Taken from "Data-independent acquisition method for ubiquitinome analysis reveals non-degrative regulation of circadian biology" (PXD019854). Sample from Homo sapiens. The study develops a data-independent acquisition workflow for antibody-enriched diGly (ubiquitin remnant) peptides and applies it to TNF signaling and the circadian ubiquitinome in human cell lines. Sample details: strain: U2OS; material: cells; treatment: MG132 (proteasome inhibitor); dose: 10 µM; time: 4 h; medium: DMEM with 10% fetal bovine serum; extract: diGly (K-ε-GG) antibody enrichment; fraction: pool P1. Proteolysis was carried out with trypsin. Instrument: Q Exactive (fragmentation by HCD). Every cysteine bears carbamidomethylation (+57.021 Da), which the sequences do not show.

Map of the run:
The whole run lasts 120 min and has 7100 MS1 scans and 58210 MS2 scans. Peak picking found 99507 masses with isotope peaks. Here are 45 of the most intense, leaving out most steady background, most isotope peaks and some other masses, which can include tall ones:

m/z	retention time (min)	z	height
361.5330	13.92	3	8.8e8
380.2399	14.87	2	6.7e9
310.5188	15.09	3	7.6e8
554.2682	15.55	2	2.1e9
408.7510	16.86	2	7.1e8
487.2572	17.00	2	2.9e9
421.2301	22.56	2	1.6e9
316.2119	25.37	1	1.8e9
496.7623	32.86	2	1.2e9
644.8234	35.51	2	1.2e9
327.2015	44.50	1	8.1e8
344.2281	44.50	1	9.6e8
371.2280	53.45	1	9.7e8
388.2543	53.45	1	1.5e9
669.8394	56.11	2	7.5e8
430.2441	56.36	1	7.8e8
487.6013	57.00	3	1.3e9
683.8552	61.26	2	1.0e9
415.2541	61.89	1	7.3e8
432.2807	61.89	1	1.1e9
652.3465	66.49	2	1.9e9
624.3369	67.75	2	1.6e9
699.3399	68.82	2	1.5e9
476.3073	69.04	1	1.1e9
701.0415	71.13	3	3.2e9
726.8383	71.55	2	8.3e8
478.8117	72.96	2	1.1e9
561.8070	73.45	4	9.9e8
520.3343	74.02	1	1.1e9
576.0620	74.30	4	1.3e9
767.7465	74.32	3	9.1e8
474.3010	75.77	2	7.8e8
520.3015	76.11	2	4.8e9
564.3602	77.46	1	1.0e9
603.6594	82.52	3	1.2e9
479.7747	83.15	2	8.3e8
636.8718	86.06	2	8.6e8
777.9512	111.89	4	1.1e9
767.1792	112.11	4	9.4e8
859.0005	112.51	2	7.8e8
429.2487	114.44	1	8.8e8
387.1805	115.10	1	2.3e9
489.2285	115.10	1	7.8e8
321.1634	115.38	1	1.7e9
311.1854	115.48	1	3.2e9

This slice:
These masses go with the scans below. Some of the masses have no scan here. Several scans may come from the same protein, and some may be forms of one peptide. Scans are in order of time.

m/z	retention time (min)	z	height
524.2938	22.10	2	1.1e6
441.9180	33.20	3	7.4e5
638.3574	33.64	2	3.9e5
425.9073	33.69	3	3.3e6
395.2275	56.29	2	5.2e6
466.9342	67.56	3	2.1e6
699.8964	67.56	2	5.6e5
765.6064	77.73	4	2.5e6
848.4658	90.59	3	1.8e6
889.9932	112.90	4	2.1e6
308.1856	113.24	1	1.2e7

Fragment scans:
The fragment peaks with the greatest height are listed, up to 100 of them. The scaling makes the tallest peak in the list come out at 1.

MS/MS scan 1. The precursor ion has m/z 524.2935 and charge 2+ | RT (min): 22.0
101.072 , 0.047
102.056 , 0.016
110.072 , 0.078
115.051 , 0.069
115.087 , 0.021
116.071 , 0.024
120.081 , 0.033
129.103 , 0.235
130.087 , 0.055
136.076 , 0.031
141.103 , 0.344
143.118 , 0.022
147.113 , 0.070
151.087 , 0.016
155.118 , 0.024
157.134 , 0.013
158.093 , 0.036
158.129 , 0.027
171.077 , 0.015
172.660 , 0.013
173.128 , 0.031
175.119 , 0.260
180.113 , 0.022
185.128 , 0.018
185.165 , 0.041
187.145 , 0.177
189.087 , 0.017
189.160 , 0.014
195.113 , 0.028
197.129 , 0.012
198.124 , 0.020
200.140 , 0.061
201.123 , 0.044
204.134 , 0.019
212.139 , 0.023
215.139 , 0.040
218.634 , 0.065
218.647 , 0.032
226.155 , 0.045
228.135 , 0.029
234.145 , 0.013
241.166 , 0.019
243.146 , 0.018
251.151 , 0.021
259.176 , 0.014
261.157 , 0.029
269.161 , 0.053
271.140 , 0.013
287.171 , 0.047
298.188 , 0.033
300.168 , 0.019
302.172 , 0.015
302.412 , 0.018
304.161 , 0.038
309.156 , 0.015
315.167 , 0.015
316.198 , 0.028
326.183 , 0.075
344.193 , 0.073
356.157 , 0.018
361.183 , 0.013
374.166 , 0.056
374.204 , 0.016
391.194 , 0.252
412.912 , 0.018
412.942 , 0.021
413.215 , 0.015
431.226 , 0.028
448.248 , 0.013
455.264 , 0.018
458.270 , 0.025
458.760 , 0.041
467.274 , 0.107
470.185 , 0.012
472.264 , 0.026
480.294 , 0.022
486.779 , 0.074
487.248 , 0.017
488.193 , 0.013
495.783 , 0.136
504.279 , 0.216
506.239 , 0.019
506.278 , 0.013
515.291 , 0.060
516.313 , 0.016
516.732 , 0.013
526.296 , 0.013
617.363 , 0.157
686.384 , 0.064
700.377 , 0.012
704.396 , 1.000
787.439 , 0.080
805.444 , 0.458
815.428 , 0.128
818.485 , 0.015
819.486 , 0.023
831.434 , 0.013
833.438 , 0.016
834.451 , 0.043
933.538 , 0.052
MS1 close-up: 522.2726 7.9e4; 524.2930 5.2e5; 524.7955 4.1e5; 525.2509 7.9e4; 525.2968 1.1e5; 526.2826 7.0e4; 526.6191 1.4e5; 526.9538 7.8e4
Likeliest peptide: K(gg)TSLLSER
Assignment confidence: 99%
Fragment annotation: 175.119: y1 +R, 304.161: y2 +E, 391.194: y3 +S, 504.279: y4 +L, 617.363: y5 +L, 704.396: y6 +S, 805.444: y7 +T, 344.193: b2 +K(gg)T, 431.226: b3 +S, 158.093: y1-17, 374.166: y3-17, 487.248: y4-17, 686.384: y6-18, 787.439: y7-18, 326.183: b2-18, 413.215: b3-18, 526.296: b4-18, 316.198: a2, 515.291: p-18(2+), 171.077: int. TS-18, 173.128: int. SL-28, 189.087: int. TS, 201.123: int. SL, 302.172: int. TSL, 102.056: immonium E

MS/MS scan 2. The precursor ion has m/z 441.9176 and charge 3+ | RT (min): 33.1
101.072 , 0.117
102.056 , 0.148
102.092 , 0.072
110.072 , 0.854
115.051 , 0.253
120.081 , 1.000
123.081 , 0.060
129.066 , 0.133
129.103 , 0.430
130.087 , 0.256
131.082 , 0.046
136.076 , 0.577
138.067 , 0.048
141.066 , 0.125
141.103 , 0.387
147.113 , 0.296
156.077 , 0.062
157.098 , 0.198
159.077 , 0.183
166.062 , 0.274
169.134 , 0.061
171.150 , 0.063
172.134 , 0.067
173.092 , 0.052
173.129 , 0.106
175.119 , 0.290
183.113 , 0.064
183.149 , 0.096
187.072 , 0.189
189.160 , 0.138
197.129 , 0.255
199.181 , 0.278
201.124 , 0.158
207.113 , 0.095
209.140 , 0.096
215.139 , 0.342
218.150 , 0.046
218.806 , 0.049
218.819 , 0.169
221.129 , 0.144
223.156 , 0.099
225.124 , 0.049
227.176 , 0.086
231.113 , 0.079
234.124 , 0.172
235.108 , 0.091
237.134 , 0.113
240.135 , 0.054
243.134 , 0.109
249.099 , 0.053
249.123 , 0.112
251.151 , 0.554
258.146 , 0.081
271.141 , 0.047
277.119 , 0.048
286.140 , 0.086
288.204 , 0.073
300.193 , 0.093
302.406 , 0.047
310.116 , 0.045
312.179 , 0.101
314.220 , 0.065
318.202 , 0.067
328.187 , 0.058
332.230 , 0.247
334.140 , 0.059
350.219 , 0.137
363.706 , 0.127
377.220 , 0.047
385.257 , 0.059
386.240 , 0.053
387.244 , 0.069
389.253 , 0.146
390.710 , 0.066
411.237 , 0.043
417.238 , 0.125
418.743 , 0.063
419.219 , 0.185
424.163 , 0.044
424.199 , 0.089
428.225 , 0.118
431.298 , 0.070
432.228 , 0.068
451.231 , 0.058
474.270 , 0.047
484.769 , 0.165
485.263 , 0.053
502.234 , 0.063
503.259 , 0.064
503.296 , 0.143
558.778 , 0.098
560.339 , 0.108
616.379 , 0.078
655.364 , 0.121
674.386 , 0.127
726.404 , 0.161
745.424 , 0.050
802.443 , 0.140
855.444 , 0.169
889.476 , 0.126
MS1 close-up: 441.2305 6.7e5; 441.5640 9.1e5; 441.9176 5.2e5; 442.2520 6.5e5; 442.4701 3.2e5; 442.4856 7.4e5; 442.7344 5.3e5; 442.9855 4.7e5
Likeliest peptide: EIIIEATK(gg)HR
Assignment confidence: 99%
Fragment annotation: 175.119: y1 +R, 312.179: y2 +H, 655.364: y4 +TK(gg), 328.187: y4(2+), 726.404: y5 +A, 363.706: y5(2+), 855.444: y6 +E, 428.225: y6(2+), 484.769: y7(2+) +I, 243.134: b2 +EI, 419.219: y6-18(2+), 225.124: b2-18, 102.056: a1, 215.139: a2, 110.072: immonium H

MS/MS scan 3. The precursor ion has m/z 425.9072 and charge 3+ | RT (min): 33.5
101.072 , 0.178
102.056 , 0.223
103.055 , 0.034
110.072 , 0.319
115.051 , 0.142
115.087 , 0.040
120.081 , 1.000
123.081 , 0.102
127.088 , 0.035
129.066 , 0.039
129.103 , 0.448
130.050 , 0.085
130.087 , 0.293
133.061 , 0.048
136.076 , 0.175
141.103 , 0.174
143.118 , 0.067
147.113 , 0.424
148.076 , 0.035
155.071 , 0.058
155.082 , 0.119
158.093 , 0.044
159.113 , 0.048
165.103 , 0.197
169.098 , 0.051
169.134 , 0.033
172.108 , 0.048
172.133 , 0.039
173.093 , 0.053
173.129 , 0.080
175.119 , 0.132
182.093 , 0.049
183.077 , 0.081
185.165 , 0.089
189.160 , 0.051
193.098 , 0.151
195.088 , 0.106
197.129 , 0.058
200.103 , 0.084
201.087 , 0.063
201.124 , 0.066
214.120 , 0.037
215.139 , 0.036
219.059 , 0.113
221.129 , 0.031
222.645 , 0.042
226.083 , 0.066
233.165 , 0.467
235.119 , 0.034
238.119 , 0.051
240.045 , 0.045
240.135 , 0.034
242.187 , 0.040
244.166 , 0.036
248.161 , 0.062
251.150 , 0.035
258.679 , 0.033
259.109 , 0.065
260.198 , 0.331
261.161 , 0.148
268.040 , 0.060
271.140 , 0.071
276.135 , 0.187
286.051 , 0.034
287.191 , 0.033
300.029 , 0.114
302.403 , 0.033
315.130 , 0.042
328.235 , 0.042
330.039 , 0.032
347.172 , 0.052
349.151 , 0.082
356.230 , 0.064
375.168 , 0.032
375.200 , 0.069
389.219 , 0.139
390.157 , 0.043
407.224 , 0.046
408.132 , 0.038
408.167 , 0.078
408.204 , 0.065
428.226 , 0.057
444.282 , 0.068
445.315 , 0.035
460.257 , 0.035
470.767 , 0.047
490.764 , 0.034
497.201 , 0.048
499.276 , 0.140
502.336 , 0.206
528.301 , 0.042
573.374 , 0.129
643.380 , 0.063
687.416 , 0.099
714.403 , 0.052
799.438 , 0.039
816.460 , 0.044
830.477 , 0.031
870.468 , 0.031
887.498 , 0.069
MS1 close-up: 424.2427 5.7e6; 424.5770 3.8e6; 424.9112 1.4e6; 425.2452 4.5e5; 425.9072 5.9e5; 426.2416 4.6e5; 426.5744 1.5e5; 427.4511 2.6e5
Likeliest peptide: IFQAENAK(gg)IK
Assignment confidence: 99%
Fragment annotation: 147.113: y1 +K, 260.198: y2 +I, 502.336: y3 +K(gg), 573.374: y4 +A, 287.191: y4(2+), 687.416: y5 +N, 816.460: y6 +E, 887.498: y7 +A, 261.161: b2 +IF, 389.219: b3 +Q, 460.257: b4 +A, 129.103: y1-18, 130.087: y1-17, 242.187: y2-18, 799.438: y6-17, 870.468: y7-17, 499.276: y8-18(2+), 233.165: a2, 315.130: int. AEN, 347.172: int. FQA, 428.226: int. NAK(gg), 101.072: immonium Q, 102.056: immonium E, 120.081: immonium F

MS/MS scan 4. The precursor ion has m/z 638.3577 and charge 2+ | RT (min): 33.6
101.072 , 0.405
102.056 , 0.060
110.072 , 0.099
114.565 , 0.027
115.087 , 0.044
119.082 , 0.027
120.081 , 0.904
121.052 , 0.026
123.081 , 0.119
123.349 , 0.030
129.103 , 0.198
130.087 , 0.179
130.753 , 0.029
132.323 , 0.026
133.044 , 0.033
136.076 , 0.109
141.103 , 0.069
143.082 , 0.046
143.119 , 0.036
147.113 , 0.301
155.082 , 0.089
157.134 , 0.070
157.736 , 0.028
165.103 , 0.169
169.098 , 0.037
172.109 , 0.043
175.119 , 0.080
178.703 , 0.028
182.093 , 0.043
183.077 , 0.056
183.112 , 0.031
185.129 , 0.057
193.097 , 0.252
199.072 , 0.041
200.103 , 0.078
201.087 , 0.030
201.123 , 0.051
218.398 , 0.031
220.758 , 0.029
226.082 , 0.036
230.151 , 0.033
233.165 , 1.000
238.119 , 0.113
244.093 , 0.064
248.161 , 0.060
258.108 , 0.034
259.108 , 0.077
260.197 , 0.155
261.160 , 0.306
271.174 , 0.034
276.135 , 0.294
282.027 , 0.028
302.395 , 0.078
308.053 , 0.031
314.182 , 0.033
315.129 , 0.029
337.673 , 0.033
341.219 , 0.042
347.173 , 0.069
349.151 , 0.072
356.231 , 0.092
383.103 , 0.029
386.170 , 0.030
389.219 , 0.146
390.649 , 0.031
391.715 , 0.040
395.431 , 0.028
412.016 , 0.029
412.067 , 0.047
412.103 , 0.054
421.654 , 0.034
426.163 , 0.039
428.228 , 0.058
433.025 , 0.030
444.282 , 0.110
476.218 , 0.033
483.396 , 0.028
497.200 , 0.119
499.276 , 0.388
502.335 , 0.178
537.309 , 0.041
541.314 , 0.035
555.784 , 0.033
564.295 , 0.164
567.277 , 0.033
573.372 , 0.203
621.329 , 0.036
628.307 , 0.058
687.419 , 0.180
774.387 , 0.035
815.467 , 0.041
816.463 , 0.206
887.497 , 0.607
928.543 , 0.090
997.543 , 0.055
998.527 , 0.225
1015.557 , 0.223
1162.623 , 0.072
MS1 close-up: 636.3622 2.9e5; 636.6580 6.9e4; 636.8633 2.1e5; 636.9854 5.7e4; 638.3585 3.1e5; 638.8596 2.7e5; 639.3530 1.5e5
The same neutral mass as scan 3, in a different charge state and at about the same time. Shared peaks include scan 3's b3, y1, y2, y3, y4, y5, y6 and y7.
Likeliest peptide: IFQAENAK(gg)IK
Assignment confidence: 99%
Fragment annotation: 147.113: y1 +K, 260.197: y2 +I, 502.335: y3 +K(gg), 573.372: y4 +A, 687.419: y5 +N, 816.463: y6 +E, 887.497: y7 +A, 1015.557: y8 +Q, 1162.623: y9 +F, 261.160: b2 +IF, 389.219: b3 +Q, 774.387: b7, 129.103: y1-18, 130.087: y1-17, 997.543: y8-18, 998.527: y8-17, 499.276: y8-18(2+), 233.165: a2, 172.109: int. QA-28, 183.077: int. AE-18, 200.103: int. QA, 201.087: int. AE, 226.082: int. EN-18, 244.093: int. EN, 276.135: int. FQ, 314.182: int. AK(gg), 315.129: int. AEN, 347.173: int. FQA, 356.231: int. K(gg)I, 386.170: int. AENA, 428.228: int. NAK(gg), 476.218: int. FQAE, 541.314: int. NAK(gg)I, 101.072: immonium Q, 102.056: immonium E, 120.081: immonium F

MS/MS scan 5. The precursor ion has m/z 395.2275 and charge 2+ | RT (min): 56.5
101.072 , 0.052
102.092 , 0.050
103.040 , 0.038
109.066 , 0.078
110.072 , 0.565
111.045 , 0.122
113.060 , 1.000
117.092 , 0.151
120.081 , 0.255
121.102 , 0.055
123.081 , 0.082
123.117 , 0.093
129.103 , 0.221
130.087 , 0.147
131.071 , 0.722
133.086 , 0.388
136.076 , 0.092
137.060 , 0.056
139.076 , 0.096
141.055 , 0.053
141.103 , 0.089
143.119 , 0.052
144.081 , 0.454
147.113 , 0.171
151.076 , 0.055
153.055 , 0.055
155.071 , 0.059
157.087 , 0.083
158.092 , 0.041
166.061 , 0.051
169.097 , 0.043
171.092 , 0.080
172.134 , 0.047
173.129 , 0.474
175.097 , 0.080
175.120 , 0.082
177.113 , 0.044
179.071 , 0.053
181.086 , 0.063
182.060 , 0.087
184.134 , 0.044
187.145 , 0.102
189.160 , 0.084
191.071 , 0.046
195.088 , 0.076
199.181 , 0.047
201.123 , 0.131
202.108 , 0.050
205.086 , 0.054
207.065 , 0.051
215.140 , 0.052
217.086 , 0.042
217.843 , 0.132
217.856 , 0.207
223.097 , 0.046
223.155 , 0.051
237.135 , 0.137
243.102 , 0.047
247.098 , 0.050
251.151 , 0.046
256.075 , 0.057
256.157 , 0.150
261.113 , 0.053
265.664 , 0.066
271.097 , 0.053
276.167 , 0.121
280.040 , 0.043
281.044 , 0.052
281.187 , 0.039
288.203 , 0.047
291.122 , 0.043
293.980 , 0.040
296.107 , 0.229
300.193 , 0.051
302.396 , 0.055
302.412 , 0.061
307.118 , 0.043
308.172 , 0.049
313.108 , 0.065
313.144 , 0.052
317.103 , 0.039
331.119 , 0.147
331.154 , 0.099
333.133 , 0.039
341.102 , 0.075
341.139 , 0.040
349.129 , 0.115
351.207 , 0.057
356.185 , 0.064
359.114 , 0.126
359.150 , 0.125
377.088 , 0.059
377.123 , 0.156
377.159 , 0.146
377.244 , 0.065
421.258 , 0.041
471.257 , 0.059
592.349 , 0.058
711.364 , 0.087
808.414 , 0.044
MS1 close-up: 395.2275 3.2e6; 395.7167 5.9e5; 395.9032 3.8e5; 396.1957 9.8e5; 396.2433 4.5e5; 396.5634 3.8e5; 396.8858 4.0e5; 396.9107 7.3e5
Likeliest peptide: unknown

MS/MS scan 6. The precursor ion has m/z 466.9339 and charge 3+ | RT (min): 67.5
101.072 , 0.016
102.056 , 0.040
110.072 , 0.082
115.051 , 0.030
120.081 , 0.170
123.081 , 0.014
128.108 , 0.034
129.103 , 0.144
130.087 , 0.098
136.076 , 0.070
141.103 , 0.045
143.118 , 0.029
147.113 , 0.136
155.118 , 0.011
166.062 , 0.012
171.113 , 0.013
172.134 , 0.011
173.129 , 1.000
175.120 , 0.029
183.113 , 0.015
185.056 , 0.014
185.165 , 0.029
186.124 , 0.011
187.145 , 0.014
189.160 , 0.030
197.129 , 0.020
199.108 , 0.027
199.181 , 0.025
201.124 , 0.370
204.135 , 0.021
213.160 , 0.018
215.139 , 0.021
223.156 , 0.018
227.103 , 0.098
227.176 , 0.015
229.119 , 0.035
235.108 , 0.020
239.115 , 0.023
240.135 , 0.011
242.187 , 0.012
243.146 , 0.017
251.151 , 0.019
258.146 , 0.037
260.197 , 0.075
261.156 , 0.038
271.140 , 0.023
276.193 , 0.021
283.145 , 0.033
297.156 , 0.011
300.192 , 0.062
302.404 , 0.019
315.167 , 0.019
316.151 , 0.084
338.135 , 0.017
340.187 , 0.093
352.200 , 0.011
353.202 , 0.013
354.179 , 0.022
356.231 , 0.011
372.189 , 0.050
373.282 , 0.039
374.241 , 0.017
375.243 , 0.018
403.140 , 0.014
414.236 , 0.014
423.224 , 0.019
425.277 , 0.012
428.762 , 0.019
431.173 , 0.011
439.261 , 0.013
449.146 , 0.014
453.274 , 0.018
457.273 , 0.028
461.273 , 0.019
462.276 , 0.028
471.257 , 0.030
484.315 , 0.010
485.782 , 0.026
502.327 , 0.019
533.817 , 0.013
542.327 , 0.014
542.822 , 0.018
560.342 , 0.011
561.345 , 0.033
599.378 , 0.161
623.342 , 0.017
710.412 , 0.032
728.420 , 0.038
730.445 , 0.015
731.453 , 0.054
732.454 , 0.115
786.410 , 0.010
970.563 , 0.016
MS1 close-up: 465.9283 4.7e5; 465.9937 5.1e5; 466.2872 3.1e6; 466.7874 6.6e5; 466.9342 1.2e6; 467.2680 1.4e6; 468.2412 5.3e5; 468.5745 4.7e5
Likeliest peptide: SLDIK(gg)EPEILK
Assignment confidence: 99%
Fragment annotation: 147.113: y1 +K, 260.197: y2 +L, 373.282: y3 +I, 187.145: y3(2+), 502.327: y4 +E, 599.378: y5 +P, 300.192: y5(2+), 728.420: y6 +E, 970.563: y7 +K(gg), 485.782: y7(2+), 542.327: y8(2+) +I, 201.124: b2 +SL, 316.151: b3 +D, 129.103: y1-18, 130.087: y1-17, 242.187: y2-18, 484.315: y4-18, 710.412: y6-18, 533.817: y8-17(2+), 183.113: b2-18, 173.129: a2, 199.108: int. EP-28, 199.181: int. IL-28, 227.103: int. EP, 227.176: int. IL, 229.119: int. LD, 340.187: int. PEI, 354.179: int. K(gg)E-18, 356.231: int. IK(gg), 372.189: int. K(gg)E, 453.274: int. PEIL, 471.257: int. DIK(gg), 102.056: immonium E

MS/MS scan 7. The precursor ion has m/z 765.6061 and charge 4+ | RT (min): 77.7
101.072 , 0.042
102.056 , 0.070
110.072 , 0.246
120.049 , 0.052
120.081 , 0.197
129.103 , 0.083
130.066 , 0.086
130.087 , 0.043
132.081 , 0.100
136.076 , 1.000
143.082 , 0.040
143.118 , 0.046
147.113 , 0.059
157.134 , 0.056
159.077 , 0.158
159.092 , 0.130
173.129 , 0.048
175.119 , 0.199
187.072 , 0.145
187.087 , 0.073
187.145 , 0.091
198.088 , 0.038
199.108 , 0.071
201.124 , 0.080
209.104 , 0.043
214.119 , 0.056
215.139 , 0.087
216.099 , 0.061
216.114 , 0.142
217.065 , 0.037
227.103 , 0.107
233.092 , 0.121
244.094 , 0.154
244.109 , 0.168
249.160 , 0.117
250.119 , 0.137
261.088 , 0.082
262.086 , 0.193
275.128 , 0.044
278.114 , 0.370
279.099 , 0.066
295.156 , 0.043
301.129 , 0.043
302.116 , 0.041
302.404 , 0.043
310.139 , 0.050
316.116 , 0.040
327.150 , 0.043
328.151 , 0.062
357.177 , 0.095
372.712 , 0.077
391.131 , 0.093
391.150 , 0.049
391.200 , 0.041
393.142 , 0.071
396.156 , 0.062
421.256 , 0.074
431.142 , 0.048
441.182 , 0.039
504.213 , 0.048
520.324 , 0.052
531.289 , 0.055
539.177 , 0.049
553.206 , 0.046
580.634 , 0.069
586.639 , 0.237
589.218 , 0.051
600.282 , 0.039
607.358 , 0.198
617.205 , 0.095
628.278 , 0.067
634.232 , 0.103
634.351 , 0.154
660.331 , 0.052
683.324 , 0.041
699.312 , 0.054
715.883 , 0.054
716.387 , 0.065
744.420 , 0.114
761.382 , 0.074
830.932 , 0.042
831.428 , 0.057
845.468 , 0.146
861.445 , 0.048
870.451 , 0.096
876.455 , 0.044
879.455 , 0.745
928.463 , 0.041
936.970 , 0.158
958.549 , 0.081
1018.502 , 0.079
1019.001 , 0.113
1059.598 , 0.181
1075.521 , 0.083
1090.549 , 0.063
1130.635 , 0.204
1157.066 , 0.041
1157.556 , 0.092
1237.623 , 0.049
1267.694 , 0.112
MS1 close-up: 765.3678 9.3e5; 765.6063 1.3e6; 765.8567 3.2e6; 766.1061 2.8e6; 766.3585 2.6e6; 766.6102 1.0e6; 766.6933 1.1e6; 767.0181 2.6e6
Likeliest peptide: GWM(ox)NEIYNYDPETYHATLTHSVFVR
Assignment confidence: 99%
Fragment annotation: 175.119: y1 +R, 421.256: y3 +FV, 520.324: y4 +V, 607.358: y5 +S, 744.420: y6 +H, 372.712: y6(2+), 845.468: y7 +T, 958.549: y8 +L, 1059.598: y9 +T, 1130.635: y10 +A, 1267.694: y11 +H, 634.351: y11(2+), 715.883: y12(2+) +Y, 830.932: y14(2+) +ET, 879.455: y15(2+) +P, 586.639: y15(3+), 936.970: y16(2+) +D, 1018.502: y17(2+) +Y, 1075.521: y18(2+) +N, 244.109: b2 +GW, 634.232: b5 +M(ox)NE, 870.451: y15-18(2+), 928.463: y16-17(2+), 617.205: b5-17, 216.114: a2, 187.145: int. TL-28, 199.108: int. PE-28, 209.104: int. HA, 215.139: int. TL, 216.099: int. NE-28, 227.103: int. PE, 244.094: int. NE, 250.119: int. YN-28, 262.086: int. M(ox)N, 278.114: int. YN, 279.099: int. YD, 301.129: int. YH, 310.139: int. PET-18, 328.151: int. PET, 357.177: int. NEI, 391.131: int. M(ox)NE, 391.200: int. IYN, 393.142: int. NYD, 504.213: int. M(ox)NEI, 628.278: int. PETYH, 699.312: int. PETYHA, 102.056: immonium E, 110.072: immonium H, 120.081: immonium F, 136.076: immonium Y, 159.092: immonium W, 716.387: y12(2+) M+1, 831.428: y14(2+) M+1, 1019.001: y17(2+) M+1

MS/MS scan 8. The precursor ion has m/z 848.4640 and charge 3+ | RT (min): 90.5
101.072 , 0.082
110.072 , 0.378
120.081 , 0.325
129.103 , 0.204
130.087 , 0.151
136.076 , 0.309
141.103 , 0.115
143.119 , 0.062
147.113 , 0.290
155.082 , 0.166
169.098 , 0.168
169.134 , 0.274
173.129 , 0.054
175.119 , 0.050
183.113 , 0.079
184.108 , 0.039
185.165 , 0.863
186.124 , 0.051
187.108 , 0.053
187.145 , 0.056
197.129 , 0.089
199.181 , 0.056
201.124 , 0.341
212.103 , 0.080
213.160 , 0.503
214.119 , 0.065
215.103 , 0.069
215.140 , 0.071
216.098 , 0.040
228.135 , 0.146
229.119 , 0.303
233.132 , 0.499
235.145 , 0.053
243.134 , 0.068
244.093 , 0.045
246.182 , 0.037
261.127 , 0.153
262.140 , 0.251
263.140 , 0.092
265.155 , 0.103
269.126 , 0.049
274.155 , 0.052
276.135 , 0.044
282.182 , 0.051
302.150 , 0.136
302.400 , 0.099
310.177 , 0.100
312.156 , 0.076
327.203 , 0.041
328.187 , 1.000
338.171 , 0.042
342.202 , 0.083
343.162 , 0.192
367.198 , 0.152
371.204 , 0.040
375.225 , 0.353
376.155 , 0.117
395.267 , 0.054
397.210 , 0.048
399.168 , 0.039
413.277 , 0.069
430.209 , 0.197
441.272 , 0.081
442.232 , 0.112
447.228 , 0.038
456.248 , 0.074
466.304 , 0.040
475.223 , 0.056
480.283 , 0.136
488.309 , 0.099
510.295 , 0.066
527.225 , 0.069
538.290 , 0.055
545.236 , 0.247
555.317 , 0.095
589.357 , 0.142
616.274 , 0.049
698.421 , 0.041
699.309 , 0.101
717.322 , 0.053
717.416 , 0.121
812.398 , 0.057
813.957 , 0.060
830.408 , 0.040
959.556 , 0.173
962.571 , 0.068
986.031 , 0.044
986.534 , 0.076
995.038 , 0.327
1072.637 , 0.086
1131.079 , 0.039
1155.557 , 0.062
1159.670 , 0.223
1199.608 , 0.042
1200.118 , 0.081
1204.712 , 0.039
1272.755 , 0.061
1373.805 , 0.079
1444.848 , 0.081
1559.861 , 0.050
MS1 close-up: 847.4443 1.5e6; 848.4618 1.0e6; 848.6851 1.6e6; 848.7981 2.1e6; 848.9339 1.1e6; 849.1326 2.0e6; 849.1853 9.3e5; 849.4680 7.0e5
Likeliest peptide: VLDLNPGFQDATLSLK(gg)QTILDK
Assignment confidence: 99%
Fragment annotation: 147.113: y1 +K, 262.140: y2 +D, 375.225: y3 +L, 488.309: y4 +I, 589.357: y5 +T, 717.416: y6 +Q, 959.556: y7 +K(gg), 480.283: y7(2+), 1072.637: y8 +L, 1159.670: y9 +S, 1272.755: y10 +L, 1373.805: y11 +T, 1444.848: y12 +A, 1559.861: y13 +D, 995.038: y17(2+), 213.160: b2 +VL, 328.187: b3 +D, 441.272: b4 +L, 555.317: b5 +N, 129.103: y1-18, 130.087: y1-17, 986.031: y17-18(2+), 986.534: y17-17(2+), 310.177: b3-18, 538.290: b5-17, 185.165: a2, 413.277: a4, 155.082: int. PG, 173.129: int. LS-28, 183.113: int. LS-18, 184.108: int. NP-28, 187.145: int. TL-28, 197.129: int. TL-18, 201.124: int. LS, 212.103: int. NP, 215.140: int. TL, 216.098: int. QD-28, 228.135: int. LN, 229.119: int. LD, 244.093: int. QD, 269.126: int. NPG, 276.135: int. FQ, 302.150: int. PGF, 342.202: int. LDL, 343.162: int. DLN, 371.204: int. K(gg)Q, 430.209: int. PGFQ, 456.248: int. LDLN, 545.236: int. PGFQD, 616.274: int. PGFQDA, 101.072: immonium Q, 120.081: immonium F

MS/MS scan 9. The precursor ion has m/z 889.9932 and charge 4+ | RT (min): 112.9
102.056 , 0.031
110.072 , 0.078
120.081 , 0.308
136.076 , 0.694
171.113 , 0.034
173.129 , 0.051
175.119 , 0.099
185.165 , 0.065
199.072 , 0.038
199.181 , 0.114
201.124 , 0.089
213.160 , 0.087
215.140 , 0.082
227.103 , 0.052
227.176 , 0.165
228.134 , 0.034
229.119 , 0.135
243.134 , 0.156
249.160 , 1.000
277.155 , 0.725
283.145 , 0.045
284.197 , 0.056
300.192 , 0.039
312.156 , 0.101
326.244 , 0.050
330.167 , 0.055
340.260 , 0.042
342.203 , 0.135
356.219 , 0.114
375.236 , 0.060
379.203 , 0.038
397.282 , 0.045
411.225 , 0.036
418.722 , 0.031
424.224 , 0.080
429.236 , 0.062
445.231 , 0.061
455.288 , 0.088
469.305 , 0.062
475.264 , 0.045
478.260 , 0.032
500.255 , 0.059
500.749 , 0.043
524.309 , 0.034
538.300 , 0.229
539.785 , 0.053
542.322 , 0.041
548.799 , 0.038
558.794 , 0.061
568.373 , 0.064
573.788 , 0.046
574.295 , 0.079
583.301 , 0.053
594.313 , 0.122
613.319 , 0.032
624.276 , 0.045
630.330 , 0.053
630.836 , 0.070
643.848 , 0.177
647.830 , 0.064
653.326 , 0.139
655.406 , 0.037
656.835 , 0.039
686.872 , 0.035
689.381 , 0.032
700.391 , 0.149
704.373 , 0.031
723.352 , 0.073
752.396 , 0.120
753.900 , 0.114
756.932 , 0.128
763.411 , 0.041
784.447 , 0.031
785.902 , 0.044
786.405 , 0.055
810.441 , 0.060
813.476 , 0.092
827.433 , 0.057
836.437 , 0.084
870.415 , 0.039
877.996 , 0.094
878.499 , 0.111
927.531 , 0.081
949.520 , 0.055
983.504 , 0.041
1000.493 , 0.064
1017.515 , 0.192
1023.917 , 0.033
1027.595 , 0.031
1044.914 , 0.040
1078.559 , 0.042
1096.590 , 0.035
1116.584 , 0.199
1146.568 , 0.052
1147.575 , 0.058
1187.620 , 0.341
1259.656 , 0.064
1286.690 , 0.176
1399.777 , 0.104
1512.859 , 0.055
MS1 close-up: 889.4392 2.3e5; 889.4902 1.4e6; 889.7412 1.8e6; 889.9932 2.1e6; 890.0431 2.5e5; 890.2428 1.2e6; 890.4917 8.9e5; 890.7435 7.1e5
Likeliest peptide: LYFPELHM(ox)VLLESLVEIILVAVQHVDYSLR selected as M+2
Assignment confidence: 95%
Fragment annotation: 175.119: y1 +R, 375.236: y3 +SL, 538.300: y4 +Y, 653.326: y5 +D, 752.396: y6 +V, 445.231: y7(2+) +H, 1017.515: y8 +Q, 1116.584: y9 +V, 558.794: y9(2+), 1187.620: y10 +A, 594.313: y10(2+), 1286.690: y11 +V, 643.848: y11(2+), 1399.777: y12 +L, 700.391: y12(2+), 1512.859: y13 +I, 756.932: y13(2+), 813.476: y14(2+) +I, 877.996: y15(2+) +E, 927.531: y16(2+) +V, 1027.595: y18(2+) +SL, 277.155: b2 +LY, 424.224: b3 +F, 763.411: b6 +PEL, 1146.568: b9 +HM(ox)V, 573.788: b9(2+), 1259.656: b10 +L, 630.330: b10(2+), 686.872: b11(2+) +L, 1000.493: y8-17, 500.255: y8-18(2+), 500.749: y8-17(2+), 983.504: b8-64, 785.902: b13-18(2+), 249.160: a2, 171.113: int. VA, 173.129: int. SL-28, 185.165: int. VL-28, 199.181: int. LL-28, 201.124: int. SL, 213.160: int. VL, 215.140: int. EL-28, 227.103: int. PE, 227.176: int. LL, 228.134: int. VQ, 229.119: int. VE, 243.134: int. EL, 284.197: int. LVA, 300.192: int. SLV, 312.156: int. LES-18, 326.244: int. VLL, 330.167: int. LES, 340.260: int. IIL, 342.203: int. LVE, 356.219: int. LLE, 397.282: int. ILVA, 429.236: int. ESLV, 455.288: int. VLLE, 469.305: int. EIIL, 723.352: int. PELHM(ox)V, 102.056: immonium E, 110.072: immonium H, 120.081: immonium F, 136.076: immonium Y, 574.295: b9(2+) M+1, 630.836: b10(2+) M+1, 786.405: b13-18(2+) M+1, 878.499: y15(2+) M+1, 1147.575: b9 M+1

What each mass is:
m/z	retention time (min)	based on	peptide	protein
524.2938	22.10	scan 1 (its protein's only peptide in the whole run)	K(gg)TSLLSER	TBC1D32 (rests on one peptide)
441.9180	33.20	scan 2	EIIIEATK(gg)HR	EXOC8
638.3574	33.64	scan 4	IFQAENAK(gg)IK	EXOC8
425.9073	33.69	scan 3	IFQAENAK(gg)IK	EXOC8
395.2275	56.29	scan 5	unknown	-
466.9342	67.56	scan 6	SLDIK(gg)EPEILK	TEX2
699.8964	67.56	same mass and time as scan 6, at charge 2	SLDIK(gg)EPEILK	TEX2
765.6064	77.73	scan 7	GWM(ox)NEIYNYDPETYHATLTHSVFVR	TEX2
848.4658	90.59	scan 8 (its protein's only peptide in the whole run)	VLDLNPGFQDATLSLK(gg)QTILDK	TTC32 (rests on one peptide)
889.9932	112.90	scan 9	LYFPELHM(ox)VLLESLVEIILVAVQHVDYSLR selected as M+2	EXOC8
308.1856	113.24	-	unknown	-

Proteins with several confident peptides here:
- Scans 2, 3, 4 and 9: 3 peptides of Exocyst complex component 8 (EXOC8, Q8IYI6). These scans cover residues 261-270, 560-569 and 634-663 of its 725 residues.
- Scans 6 and 7: 2 peptides of Testis-expressed protein 2 (TEX2, Q8IWB9). These scans cover residues 538-573 of its 1127 residues.